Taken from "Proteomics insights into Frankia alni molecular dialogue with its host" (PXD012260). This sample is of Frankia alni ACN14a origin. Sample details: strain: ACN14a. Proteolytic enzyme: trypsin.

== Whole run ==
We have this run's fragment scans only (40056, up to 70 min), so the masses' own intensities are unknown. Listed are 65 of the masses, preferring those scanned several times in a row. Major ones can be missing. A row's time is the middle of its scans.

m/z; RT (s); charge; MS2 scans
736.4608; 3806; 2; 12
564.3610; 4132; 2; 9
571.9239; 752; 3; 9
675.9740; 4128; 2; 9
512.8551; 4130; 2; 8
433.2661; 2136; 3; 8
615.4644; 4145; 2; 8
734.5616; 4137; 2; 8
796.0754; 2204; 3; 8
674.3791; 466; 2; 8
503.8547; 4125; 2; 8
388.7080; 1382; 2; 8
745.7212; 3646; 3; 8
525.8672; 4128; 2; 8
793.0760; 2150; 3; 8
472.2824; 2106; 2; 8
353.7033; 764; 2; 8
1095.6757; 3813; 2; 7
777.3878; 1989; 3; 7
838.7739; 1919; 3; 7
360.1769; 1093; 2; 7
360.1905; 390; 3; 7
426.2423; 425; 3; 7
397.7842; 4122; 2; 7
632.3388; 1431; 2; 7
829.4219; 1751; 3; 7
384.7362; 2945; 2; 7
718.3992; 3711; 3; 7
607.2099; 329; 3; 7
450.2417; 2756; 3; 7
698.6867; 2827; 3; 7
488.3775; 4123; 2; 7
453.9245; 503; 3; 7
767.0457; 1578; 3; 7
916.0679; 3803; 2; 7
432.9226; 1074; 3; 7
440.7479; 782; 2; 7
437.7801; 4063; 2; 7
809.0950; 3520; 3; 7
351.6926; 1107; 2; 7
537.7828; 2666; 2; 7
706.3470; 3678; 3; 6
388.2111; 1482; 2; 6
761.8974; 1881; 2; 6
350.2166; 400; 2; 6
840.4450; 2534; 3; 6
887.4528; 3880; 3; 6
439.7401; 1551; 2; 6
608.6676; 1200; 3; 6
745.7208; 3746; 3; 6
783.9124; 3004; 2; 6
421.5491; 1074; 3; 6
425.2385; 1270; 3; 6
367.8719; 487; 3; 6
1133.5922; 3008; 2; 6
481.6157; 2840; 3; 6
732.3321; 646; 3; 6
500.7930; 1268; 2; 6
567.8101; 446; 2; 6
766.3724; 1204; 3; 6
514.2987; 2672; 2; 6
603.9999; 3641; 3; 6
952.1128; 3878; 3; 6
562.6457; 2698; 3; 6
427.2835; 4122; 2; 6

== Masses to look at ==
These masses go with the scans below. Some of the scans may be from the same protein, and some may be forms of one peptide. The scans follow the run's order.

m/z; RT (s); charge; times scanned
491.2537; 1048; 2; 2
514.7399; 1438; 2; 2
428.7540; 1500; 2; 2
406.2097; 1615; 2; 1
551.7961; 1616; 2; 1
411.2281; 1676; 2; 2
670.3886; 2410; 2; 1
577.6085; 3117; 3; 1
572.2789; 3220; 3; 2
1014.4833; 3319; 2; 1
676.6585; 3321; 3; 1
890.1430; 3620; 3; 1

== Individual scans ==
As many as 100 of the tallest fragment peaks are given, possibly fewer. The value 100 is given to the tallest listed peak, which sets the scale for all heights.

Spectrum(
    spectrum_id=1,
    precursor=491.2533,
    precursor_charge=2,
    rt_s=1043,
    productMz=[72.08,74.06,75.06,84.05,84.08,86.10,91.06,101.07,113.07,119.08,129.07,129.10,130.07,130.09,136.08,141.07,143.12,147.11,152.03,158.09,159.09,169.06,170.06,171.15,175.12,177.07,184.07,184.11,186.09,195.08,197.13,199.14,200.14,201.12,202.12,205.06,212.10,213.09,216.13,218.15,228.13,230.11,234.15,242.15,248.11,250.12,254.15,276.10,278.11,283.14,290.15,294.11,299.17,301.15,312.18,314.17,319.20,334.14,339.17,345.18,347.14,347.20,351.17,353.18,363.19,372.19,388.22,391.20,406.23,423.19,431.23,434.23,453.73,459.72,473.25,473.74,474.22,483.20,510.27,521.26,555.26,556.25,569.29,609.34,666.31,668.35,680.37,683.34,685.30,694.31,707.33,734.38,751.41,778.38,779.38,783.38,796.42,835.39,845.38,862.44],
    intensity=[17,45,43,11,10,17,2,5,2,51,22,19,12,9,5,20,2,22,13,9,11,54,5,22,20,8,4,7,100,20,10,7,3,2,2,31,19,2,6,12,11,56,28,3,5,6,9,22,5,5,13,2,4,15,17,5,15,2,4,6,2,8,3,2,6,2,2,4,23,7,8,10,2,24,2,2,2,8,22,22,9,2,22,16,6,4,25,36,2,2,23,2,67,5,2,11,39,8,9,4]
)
Candidates:
#1 GQLNYSTAK, probability 99%
Protein: Short chain dehydrogenase (FRAAL3460, Q0RK55)
Ion assignments: b(2) at 186.09 | b(2)-NH3 at 169.06 | immonium T at 74.06 | y(7) at 796.42 | y(6) at 683.34 | y(4) at 406.23 | y(1) at 147.11 | y(5) at 569.29 | y(1)-H2O at 129.10 | immonium L/I at 86.10 | y(3) at 319.20 | y(2) at 218.15 | immonium Q-NH3 at 84.05 | immonium K-NH3 at 84.08 | y(1)-NH3 at 130.09 | a(2) at 158.09 | b(8) at 835.39 | y(6)-NH3 at 666.31 | immonium Y at 136.08 | immonium Q at 101.07 | LNY internal at 391.20 | b(3) at 299.17 | y(2)-H2O at 200.14 | y(8)-H2O 2+ at 453.73 | y(4)-H2O at 388.22 | y(2)-NH3 at 201.12
Likely also present: TQAAVYATR (2+), giving y(1) at 175.12 | b(2) at 230.11 | b(3) at 301.15 | y(3) at 347.20 | b(4) at 372.19 | y(4) at 510.27 | y(5) at 609.34 | y(6) at 680.37 | y(7) at 751.41

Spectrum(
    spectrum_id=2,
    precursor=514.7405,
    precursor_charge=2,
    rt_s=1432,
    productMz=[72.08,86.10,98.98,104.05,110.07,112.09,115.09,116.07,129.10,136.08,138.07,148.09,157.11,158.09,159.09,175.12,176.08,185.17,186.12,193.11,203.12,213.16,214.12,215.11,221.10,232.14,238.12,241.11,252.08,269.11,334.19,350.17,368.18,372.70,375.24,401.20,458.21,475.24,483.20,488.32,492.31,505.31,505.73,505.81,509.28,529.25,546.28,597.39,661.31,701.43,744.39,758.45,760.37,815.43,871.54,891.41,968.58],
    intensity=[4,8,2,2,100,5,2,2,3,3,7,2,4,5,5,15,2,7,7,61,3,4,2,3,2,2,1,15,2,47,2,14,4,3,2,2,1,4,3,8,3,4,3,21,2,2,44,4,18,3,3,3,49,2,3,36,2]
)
Candidates:
#1 HMVDAGWGR, probability 99%
Protein: Short chain dehydrogenase (FRAAL3460, Q0RK55)
Ion assignments: immonium H at 110.07 | y(7) at 760.37 | b(2) at 269.11 | y(5) at 546.28 | y(8) at 891.41 | y(6) at 661.31 | y(1) at 175.12 | a(2) at 241.11 | b(3)-H2O at 350.17 | immonium R-NH3 at 112.09 | y(1)-NH3 at 158.09 | immonium W at 159.09 | y(4) at 475.24 | immonium V at 72.08 | y(1)-H2O at 157.11 | b(3) at 368.18 | y(2)-NH3 at 215.11 | b(4) at 483.20 | parent-H2O 2+ at 505.73 | y(3)-NH3 at 401.20 | y(2) at 232.14 | y(5)-NH3 at 529.25 | immonium M at 104.05 | y(4)-NH3 at 458.21

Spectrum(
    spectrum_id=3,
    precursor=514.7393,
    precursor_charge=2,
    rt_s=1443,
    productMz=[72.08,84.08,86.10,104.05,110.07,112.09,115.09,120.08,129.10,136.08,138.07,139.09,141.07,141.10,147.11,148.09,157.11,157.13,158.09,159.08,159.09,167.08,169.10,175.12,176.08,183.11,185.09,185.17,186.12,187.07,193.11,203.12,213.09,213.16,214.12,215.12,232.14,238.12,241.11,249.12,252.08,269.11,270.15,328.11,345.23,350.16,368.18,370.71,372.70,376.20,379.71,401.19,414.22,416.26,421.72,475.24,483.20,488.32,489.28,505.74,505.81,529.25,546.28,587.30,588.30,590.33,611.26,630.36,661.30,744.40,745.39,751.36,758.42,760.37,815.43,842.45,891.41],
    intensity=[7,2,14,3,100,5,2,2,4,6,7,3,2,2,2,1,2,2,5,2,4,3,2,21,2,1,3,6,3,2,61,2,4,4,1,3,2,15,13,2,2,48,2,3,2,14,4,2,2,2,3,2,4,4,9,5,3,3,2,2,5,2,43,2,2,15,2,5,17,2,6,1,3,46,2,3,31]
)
Same precursor as scan 2 and at about the same time. Shared peaks include that scan's b(3), b(4), y(1), y(2), y(4), y(5), y(7) and y(8).
Candidates:
#1 HMVDAGWGR, probability 99%
Protein: Short chain dehydrogenase (FRAAL3460, Q0RK55)
Ion assignments: immonium H at 110.07 | b(2) at 269.11 | y(7) at 760.37 | y(5) at 546.28 | y(8) at 891.41 | y(1) at 175.12 | b(3)-H2O at 350.16 | a(2) at 241.11 | immonium V at 72.08 | immonium R-NH3 at 112.09 | y(1)-NH3 at 158.09 | y(4) at 475.24 | b(3) at 368.18 | immonium W at 159.09 | b(4) at 483.20 | y(2)-NH3 at 215.12 | immonium M at 104.05 | DA-CO internal at 159.08 | y(3)-NH3 at 401.19 | parent-H2O 2+ at 505.74 | y(1)-H2O at 157.11 | y(2) at 232.14 | DA internal at 187.07 | y(5)-NH3 at 529.25 | b(6) at 611.26

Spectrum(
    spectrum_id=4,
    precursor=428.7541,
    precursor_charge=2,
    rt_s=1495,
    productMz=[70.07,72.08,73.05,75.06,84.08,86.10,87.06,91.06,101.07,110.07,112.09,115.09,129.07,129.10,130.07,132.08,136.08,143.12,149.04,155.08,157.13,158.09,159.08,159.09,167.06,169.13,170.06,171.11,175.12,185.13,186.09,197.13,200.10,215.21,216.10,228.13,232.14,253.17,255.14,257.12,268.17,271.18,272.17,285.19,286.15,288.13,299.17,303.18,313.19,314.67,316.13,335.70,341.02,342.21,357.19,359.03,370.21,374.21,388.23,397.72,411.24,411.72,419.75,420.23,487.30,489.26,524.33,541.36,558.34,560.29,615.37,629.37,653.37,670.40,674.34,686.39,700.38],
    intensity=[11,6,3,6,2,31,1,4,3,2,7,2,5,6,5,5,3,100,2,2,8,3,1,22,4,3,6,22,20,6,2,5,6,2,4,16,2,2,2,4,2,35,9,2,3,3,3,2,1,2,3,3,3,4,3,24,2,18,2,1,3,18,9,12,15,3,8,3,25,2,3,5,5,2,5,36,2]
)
Candidates:
#1 GIGAAIAQR, probability 99%
Protein: Short chain dehydrogenase (FRAAL3460, Q0RK55)
Ion assignments: a(2) at 143.12 | y(7) at 686.39 | immonium L/I at 86.10 | y(5) at 558.34 | b(2) at 171.11 | y(1) at 175.12 | y(3) at 374.21 | b(3) at 228.13 | y(4) at 487.30 | parent-H2O 2+ at 419.75 | AI-CO internal at 157.13 | immonium R-NH3 at 112.09 | AI internal at 185.13 | AQ internal at 200.10 | GA internal at 129.07 | y(6) at 629.37 | a(5) at 342.21 | immonium Q at 101.07 | b(4) at 299.17 | y(1)-NH3 at 158.09 | y(2)-NH3 at 286.15 | y(3)-NH3 at 357.19 | y(2) at 303.18 | b(5) at 370.21 | IAQ internal at 313.19

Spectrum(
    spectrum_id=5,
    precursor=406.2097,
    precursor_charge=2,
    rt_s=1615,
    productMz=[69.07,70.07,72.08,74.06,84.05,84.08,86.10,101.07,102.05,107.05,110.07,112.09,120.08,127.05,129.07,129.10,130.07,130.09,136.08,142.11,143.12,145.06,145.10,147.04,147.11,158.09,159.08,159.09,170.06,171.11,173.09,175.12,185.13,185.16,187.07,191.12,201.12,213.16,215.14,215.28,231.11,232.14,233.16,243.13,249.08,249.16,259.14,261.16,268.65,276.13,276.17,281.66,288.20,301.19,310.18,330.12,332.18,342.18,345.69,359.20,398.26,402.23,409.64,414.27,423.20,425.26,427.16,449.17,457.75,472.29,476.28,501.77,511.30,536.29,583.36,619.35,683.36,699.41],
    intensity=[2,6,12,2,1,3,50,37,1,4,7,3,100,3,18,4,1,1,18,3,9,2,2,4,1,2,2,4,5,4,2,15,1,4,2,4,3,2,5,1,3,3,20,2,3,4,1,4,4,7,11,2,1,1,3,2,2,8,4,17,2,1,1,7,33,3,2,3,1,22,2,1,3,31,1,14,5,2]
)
Candidates:
#1 GAFLM(ox)TR, probability 99%
Protein: Short chain dehydrogenase (FRAAL3460, Q0RK55)
Ion assignments: immonium F at 120.08 | immonium L/I at 86.10 | a(2) at 101.07 | y(3) at 423.20 | y(4) at 536.29 | y(4)-CH4SO at 472.29 | FL-CO internal at 233.16 | b(2) at 129.07 | y(3)-CH4SO at 359.20 | y(1) at 175.12 | y(5)-CH4SO at 619.35 | y(2) at 276.17 | y(5) 2+ at 342.18 | b(3) at 276.13 | y(5) at 683.36 | FL internal at 261.16 | y(4) 2+ at 268.65 | y(5)-CH4SO 2+ at 310.18 | immonium R-NH3 at 112.09 | y(1)-NH3 at 158.09 | immonium T at 74.06 | y(2)-NH3 at 259.14

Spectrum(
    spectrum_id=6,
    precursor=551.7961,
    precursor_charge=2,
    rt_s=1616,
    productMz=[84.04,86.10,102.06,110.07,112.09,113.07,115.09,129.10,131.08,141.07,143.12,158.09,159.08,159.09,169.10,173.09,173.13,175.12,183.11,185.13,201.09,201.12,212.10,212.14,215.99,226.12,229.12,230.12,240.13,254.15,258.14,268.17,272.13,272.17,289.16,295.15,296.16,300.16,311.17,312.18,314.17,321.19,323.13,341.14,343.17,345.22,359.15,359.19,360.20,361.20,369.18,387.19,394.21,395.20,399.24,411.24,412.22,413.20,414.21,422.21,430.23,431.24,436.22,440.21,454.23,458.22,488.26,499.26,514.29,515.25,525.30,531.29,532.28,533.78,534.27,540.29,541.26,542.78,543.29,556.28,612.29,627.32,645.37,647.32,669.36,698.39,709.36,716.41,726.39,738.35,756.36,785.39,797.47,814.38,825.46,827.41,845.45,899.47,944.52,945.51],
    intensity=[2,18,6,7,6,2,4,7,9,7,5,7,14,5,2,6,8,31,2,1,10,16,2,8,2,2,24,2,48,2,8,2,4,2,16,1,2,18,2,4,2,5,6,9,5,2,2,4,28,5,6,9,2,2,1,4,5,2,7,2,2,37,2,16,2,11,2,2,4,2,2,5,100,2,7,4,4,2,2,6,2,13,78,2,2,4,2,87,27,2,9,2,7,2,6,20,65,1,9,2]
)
Candidates:
#1 GTVEAITAAGGR, probability 99%
Protein: Short chain dehydrogenase (FRAAL3460, Q0RK55)
Ion assignments: y(6) at 532.28 | y(8) at 716.41 | y(7) at 645.37 | y(9) at 845.45 | b(3)-H2O at 240.13 | y(5) at 431.24 | y(1) at 175.12 | y(4) at 360.20 | VE internal at 229.12 | immonium L/I at 86.10 | VEA internal at 300.16 | b(5)-H2O at 440.21 | y(3) at 289.16 | TV internal at 201.12 | b(2) at 159.08 | b(5) at 458.22 | EA internal at 201.09 | b(4) at 387.19 | y(10) at 944.52 | a(2) at 131.08 | TV-CO internal at 173.13 | b(3) at 258.14 | b(2)-H2O at 141.07 | y(5)-NH3 at 414.21 | y(1)-NH3 at 158.09 | TA internal at 173.09 | immonium R-NH3 at 112.09 | immonium E at 102.06 | b(4)-H2O at 369.18 | y(4)-NH3 at 343.17 | a(4) at 359.19 | y(3)-NH3 at 272.13 | y(8)-H2O at 698.39 | parent-NH3 2+ at 543.29 | EAI internal at 314.17 | TV-H2O internal at 183.11 | immonium E-H2O at 84.04 | y(6)-NH3 at 515.25 | a(5) at 430.23 | EAI-H2O internal at 296.16 | AI internal at 185.13
Likely also present: QRVDGLGVAESEVHR (3+), giving y(2) at 312.18 | b(4) at 499.26 | y(4) at 540.29 | b(5) at 556.28 | y(5) at 627.32 | b(7) at 726.39 | y(6) at 756.36 | b(8) at 825.46

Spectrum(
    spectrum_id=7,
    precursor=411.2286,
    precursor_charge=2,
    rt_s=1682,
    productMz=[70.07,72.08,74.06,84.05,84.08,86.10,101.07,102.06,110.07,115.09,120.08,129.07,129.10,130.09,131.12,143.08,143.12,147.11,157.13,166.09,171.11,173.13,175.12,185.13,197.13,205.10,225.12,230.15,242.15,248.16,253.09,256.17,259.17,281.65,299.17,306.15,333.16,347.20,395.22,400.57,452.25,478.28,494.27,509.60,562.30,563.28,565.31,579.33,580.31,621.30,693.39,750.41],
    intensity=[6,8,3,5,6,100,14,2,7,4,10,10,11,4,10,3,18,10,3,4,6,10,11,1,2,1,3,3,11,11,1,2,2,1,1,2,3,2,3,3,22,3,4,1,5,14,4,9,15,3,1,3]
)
Candidates:
#1 AGLQGFTK, probability 99%
Protein: Short chain dehydrogenase (FRAAL3460, Q0RK55)
Ion assignments: immonium L/I at 86.10 | y(4) at 452.25 | GL-CO internal at 143.12 | y(5) at 580.31 | a(2) at 101.07 | y(5)-NH3 at 563.28 | y(2) at 248.16 | y(1)-H2O at 129.10 | b(3) at 242.15 | y(1) at 147.11 | b(2) at 129.07 | immonium F at 120.08 | GL internal at 171.11 | immonium K-NH3 at 84.08 | immonium Q-NH3 at 84.05 | y(5)-H2O at 562.30 | y(1)-NH3 at 130.09 | y(2)-H2O at 230.15 | immonium T at 74.06 | y(7) at 750.41 | QGF internal at 333.16 | y(6) 2+ at 347.20 | GFT internal at 306.15 | y(5)-H2O 2+ at 281.65 | GLQ internal at 299.17 | GF internal at 205.10 | y(6) at 693.39

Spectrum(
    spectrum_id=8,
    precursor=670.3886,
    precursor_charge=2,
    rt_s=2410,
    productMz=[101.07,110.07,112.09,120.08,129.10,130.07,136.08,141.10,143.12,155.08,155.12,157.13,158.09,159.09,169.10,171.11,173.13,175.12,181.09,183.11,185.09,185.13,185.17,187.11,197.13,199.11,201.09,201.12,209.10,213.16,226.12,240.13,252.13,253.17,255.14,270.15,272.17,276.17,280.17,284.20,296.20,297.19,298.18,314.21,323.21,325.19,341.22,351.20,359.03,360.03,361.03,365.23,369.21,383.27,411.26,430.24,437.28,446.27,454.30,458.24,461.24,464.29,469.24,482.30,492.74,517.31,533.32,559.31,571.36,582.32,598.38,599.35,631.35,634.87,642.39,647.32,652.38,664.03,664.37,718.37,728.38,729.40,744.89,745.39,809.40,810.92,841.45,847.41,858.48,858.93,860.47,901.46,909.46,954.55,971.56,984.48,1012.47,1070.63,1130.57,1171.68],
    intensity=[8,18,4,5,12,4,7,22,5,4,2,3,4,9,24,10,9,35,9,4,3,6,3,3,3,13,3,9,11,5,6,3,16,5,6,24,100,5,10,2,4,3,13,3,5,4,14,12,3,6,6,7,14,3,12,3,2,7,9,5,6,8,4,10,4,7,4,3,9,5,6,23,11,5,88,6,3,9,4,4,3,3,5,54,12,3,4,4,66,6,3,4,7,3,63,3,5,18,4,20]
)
Candidates:
#1 APTVLINNAGITR, probability 99%
Protein: Short chain dehydrogenase (FRAAL3460, Q0RK55)
Ion assignments: y(8) at 858.48 | y(9) at 971.56 | y(7) at 745.39 | y(1) at 175.12 | b(2) at 169.10 | b(3) at 270.15 | a(2) at 141.10 | y(11) at 1171.68 | y(10) at 1070.63 | b(3)-H2O at 252.13 | b(4) at 369.21 | a(4) at 341.22 | PT internal at 199.11 | PTV internal at 298.18 | b(4)-H2O at 351.20 | PTVL internal at 411.26 | y(6) at 631.35 | PTV-H2O internal at 280.17 | GI internal at 171.11 | b(5) at 482.30 | a(5) at 454.30 | TV-CO internal at 173.13 | TV internal at 201.12 | b(5)-H2O at 464.29 | y(5) at 517.31 | y(4) at 446.27 | y(12) 2+ at 634.87 | VL internal at 213.16 | y(2) at 276.17 | GI-CO internal at 143.12 | TVL-H2O internal at 296.20 | TV-H2O internal at 183.11 | y(8)-NH3 at 841.45 | y(1)-NH3 at 158.09 | immonium R-NH3 at 112.09 | VL-CO internal at 185.17 | y(7)-NH3 at 728.38 | TVL internal at 314.21

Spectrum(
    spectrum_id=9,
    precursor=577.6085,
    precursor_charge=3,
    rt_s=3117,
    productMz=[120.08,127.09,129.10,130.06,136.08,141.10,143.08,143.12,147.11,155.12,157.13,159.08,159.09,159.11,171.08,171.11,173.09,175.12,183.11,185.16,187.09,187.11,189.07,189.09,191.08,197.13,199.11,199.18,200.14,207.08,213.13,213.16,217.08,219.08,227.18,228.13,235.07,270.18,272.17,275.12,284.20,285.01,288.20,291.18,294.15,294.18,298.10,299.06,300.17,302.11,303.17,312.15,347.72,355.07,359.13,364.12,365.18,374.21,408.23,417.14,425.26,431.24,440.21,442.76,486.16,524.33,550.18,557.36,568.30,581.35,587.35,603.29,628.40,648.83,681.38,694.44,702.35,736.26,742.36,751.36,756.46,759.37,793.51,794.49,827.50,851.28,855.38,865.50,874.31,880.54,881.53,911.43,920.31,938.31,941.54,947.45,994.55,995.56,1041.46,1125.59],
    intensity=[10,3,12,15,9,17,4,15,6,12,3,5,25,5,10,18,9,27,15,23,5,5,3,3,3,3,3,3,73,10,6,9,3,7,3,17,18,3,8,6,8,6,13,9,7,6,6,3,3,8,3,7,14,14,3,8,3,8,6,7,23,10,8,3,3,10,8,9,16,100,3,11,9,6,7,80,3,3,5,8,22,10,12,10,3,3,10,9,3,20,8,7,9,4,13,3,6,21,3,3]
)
Candidates:
#1 M(ox)SEADWDSVIGVHLR, probability 99%
Protein: Short chain dehydrogenase (FRAAL3460, Q0RK55)
Ion assignments: y(5) at 581.35 | y(6) at 694.44 | y(1) at 175.12 | immonium W at 159.09 | y(3) at 425.26 | VI-CO internal at 185.16 | y(9) at 995.56 | y(8) at 880.54 | b(2) at 235.07 | IG internal at 171.11 | IG-CO internal at 143.12 | y(6) 2+ at 347.72 | y(2) at 288.20 | y(7) at 793.51 | y(4) at 524.33 | a(2) at 207.08 | b(2)-CH4SO at 171.08 | y(5) 2+ at 291.18 | b(8)-H2O at 920.31 | VI internal at 213.16 | b(3) at 364.12 | b(5) at 550.18 | DW internal at 302.11 | b(4)-H2O at 417.14 | y(11) 2+ at 648.83 | y(3) 2+ at 213.13 | y(3)-NH3 at 408.23 | SV-CO internal at 159.11 | SV internal at 187.11 | b(8) at 938.31 | SE internal at 217.08 | b(6) at 736.26 | b(7) at 851.28 | SE-CO internal at 189.09 | VIG internal at 270.18
Likely also present: NIMGTSMEALIHHFK (3+), giving y(1) at 147.11 | b(2) at 228.13 | y(2) at 294.18 | y(3) at 431.24 | y(4) at 568.30 | y(5) at 681.38 | y(7) at 865.50 | y(8) at 994.55 | y(9) at 1125.59

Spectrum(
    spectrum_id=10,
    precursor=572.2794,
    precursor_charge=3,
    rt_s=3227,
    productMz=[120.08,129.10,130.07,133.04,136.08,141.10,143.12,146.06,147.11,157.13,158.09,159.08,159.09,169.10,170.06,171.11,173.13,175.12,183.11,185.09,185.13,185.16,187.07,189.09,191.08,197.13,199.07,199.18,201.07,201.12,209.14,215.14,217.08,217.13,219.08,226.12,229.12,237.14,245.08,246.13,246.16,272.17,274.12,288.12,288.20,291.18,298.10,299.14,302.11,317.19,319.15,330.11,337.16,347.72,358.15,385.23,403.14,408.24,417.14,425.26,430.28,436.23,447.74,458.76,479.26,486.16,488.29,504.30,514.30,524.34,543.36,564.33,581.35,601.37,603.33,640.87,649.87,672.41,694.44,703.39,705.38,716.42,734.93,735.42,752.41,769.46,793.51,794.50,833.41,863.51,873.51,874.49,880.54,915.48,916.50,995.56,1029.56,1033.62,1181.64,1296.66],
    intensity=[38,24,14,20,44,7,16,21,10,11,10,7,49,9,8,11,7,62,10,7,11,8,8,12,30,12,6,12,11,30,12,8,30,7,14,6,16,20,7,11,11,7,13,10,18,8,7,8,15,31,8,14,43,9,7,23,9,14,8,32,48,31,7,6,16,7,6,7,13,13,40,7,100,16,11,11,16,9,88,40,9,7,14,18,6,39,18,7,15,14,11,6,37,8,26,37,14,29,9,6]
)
Against scan 9, this peptide measures about 15.99 Da lighter. Shared peaks include that scan's y(4), y(5), y(5) 2+, y(6), y(6) 2+, y(7), y(8) and y(9). Moved by the same mass: that scan's b(2) to 219.08.
Candidates:
#1 MSEADWDSVIGVHLR, probability 99%
Protein: Short chain dehydrogenase (FRAAL3460, Q0RK55)
Ion assignments: y(5) at 581.35 | y(6) at 694.44 | y(1) at 175.12 | immonium W at 159.09 | y(8) at 880.54 | y(9) at 995.56 | y(3) at 425.26 | a(2) at 191.08 | y(7) at 793.51 | y(2) at 288.20 | b(3)-H2O at 330.11 | b(2) at 219.08 | y(3)-NH3 at 408.24 | y(8)-NH3 at 863.51 | y(4) at 524.34 | b(2)-H2O at 201.07 | SEA internal at 288.12 | y(1)-NH3 at 158.09 | y(6) 2+ at 347.72 | y(10) at 1181.64 | SEAD internal at 403.14 | y(5) 2+ at 291.18 | DWD internal at 417.14 | y(5)-NH3 at 564.33 | y(11) at 1296.66

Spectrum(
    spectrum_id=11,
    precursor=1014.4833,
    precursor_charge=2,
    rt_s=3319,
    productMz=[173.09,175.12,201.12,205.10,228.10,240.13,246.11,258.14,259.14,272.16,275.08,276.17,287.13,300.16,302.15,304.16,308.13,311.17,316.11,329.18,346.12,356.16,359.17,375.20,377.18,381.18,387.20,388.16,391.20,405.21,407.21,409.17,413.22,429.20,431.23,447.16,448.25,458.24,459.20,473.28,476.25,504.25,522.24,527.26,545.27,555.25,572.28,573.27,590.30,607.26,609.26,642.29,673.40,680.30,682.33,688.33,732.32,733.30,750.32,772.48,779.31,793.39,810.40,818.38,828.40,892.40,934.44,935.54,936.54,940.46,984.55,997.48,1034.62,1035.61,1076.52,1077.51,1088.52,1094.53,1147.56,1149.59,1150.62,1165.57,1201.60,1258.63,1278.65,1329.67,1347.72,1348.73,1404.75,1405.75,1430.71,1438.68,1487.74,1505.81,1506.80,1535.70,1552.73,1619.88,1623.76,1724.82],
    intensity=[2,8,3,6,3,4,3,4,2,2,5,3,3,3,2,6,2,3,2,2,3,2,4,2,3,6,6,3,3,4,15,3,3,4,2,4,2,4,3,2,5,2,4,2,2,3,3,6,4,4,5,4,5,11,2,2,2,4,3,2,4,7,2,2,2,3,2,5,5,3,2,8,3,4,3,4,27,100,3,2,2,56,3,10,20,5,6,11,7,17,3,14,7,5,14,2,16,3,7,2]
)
Candidates:
#1 FGVTANC(cam)IAPGFIASDMTR, probability 99%
Protein: Short chain dehydrogenase (FRAAL3460, Q0RK55)
Ion assignments: y(10) at 1094.53 | y(11) at 1165.57 | b(11) at 1088.52 | y(12) at 1278.65 | y(14) at 1552.73 | y(3) at 407.21 | y(13) at 1438.68 | y(6) at 680.30 | y(1) at 175.12 | y(9) at 997.48 | y(15) at 1623.76 | y(7) at 793.39 | b(3) at 304.16 | b(4)-H2O at 387.20 | b(2) at 205.10 | b(6)-NH3 at 573.27 | y(5) at 609.26 | NC(cam) internal at 275.08 | b(5) at 476.25 | b(6) at 590.30 | b(7)-NH3 at 733.30 | b(5)-H2O at 458.24 | y(4) at 522.24 | b(4) at 405.21 | TANC(cam) internal at 447.16 | GVT internal at 258.14 | y(10)-NH3 at 1077.51 | GVT-H2O internal at 240.13 | NC(cam)I internal at 388.16 | TAN internal at 287.13 | y(11)-H2O at 1147.56 | b(7) at 750.32 | VT internal at 201.12 | ANC(cam) internal at 346.12 | y(2) at 276.17 | y(8) at 940.46 | b(6)-H2O at 572.28 | y(10)-H2O at 1076.52 | y(2)-NH3 at 259.14 | a(5) at 448.25 | GVTA internal at 329.18 | PGF internal at 302.15 | b(9) at 934.44 | TA internal at 173.09 | y(16) at 1724.82 | y(14)-NH3 at 1535.70 | VTA internal at 272.16 | b(7)-H2O at 732.32
Likely also present: TSGYLTGPTDVYVSLAQVR (2+), giving b(4) at 409.17 | y(6) at 673.40 | y(8) at 935.54 | y(12) at 1347.72 | y(13) at 1404.75 | y(14) at 1505.81

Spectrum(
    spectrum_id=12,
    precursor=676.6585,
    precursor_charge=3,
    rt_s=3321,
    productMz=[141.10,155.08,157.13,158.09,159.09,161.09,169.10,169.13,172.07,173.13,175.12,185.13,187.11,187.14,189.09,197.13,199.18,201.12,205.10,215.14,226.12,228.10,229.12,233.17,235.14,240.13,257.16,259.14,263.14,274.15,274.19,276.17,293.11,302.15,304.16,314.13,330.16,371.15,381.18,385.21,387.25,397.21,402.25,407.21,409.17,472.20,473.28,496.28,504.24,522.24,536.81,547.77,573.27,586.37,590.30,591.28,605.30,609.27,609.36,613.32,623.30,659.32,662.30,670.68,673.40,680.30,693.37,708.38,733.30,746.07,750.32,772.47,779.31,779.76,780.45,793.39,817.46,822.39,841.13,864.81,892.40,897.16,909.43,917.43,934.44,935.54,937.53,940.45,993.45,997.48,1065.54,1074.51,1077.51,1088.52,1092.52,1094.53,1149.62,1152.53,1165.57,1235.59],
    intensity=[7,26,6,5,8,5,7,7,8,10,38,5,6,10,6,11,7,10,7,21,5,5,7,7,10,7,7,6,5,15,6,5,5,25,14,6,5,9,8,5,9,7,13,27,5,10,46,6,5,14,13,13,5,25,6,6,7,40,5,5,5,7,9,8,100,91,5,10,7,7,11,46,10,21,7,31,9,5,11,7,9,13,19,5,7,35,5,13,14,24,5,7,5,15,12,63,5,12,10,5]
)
Same neutral mass as scan 11, in a different charge state and at about the same time. Shared peaks include scan 11's y(4), y(5), y(6), y(7), y(8), y(9), y(10) and y(11).
Candidates:
#1 FGVTANC(cam)IAPGFIASDMTR, probability 99%
Protein: Short chain dehydrogenase (FRAAL3460, Q0RK55)
Ion assignments: y(6) at 680.30 | y(10) at 1094.53 | y(5) at 609.27 | y(1) at 175.12 | y(7) at 793.39 | y(3) at 407.21 | PGF internal at 302.15 | y(9) at 997.48 | b(11) at 1088.52 | y(4) at 522.24 | b(3) at 304.16 | y(10) 2+ at 547.77 | y(8) at 940.45 | b(7) at 750.32 | y(11) at 1165.57 | b(9) at 934.44 | b(2) at 205.10 | b(7)-NH3 at 733.30 | b(6) at 590.30 | y(2)-NH3 at 259.14 | APG internal at 226.12 | b(9)-NH3 at 917.43 | y(1)-NH3 at 158.09 | b(12) at 1235.59 | y(2) at 276.17
Likely also present: TSGYLTGPTDVYVSLAQVR (3+), giving b(2) at 189.09 | y(2) at 274.19 | y(3) at 402.25 | b(4) at 409.17 | y(4) at 473.28 | y(5) at 586.37 | b(6) at 623.30 | y(6) at 673.40 | y(7) at 772.47 | y(8) at 935.54 | b(10) at 993.45 | b(11) at 1092.52

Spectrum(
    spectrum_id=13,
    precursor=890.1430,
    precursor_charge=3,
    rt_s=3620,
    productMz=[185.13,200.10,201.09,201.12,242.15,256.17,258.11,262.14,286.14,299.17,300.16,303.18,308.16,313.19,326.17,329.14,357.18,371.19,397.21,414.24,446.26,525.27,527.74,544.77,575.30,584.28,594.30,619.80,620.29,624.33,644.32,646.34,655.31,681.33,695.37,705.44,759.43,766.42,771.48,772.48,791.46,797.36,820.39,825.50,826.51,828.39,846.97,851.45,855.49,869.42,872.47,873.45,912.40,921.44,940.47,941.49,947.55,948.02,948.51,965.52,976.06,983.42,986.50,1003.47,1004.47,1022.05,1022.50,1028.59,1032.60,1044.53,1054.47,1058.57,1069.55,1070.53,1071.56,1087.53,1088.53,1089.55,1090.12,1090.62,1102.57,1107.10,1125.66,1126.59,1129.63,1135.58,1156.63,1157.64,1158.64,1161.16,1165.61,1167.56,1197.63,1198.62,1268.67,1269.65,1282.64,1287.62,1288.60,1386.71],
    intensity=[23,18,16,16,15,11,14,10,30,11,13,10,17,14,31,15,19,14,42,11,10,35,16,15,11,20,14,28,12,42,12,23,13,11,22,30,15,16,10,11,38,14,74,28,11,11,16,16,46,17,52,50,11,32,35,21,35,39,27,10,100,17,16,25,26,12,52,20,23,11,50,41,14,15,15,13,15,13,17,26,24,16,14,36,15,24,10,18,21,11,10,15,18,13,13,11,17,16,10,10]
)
Candidates:
#1 DGLAVAVLDLEEAAAKGTVEAITAAGGR, probability 90%
Protein: Short chain dehydrogenase (FRAAL3460, Q0RK55)
Ion assignments: b(3) at 286.14 | y(12) at 1102.57 | b(4) at 357.18 | y(18) 2+ at 851.45 | y(23) 2+ at 1107.10 | y(22) 2+ at 1071.56 | y(27)-NH3 2+ at 1268.67 | y(21) 2+ at 1022.05 | y(24) 2+ at 1156.63

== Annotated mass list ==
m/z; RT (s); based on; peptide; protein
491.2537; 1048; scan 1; GQLNYSTAK; Short chain dehydrogenase (Q0RK55)
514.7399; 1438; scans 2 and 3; HMVDAGWGR; Short chain dehydrogenase (Q0RK55)
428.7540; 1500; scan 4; GIGAAIAQR; Short chain dehydrogenase (Q0RK55)
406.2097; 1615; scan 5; GAFLM(ox)TR; Short chain dehydrogenase (Q0RK55)
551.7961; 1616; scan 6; GTVEAITAAGGR; Short chain dehydrogenase (Q0RK55)
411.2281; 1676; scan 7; AGLQGFTK; Short chain dehydrogenase (Q0RK55)
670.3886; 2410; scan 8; APTVLINNAGITR; Short chain dehydrogenase (Q0RK55)
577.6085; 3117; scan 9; M(ox)SEADWDSVIGVHLR; Short chain dehydrogenase (Q0RK55)
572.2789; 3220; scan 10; MSEADWDSVIGVHLR; Short chain dehydrogenase (Q0RK55)
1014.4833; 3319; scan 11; FGVTANC(cam)IAPGFIASDMTR; Short chain dehydrogenase (Q0RK55)
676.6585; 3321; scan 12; FGVTANC(cam)IAPGFIASDMTR; Short chain dehydrogenase (Q0RK55)
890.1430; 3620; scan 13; DGLAVAVLDLEEAAAKGTVEAITAAGGR; Short chain dehydrogenase (Q0RK55)

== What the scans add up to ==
- Scans 1, 2, 3, 4, 5, 6, 7, 8, 9, 10, 11, 12 and 13: 10 peptides of Short chain dehydrogenase (FRAAL3460, Q0RK55). These scans cover residues 17-25, 29-56, 83-95, 102-123, 128-136, 150-166 and 175-193 of its 253 residues.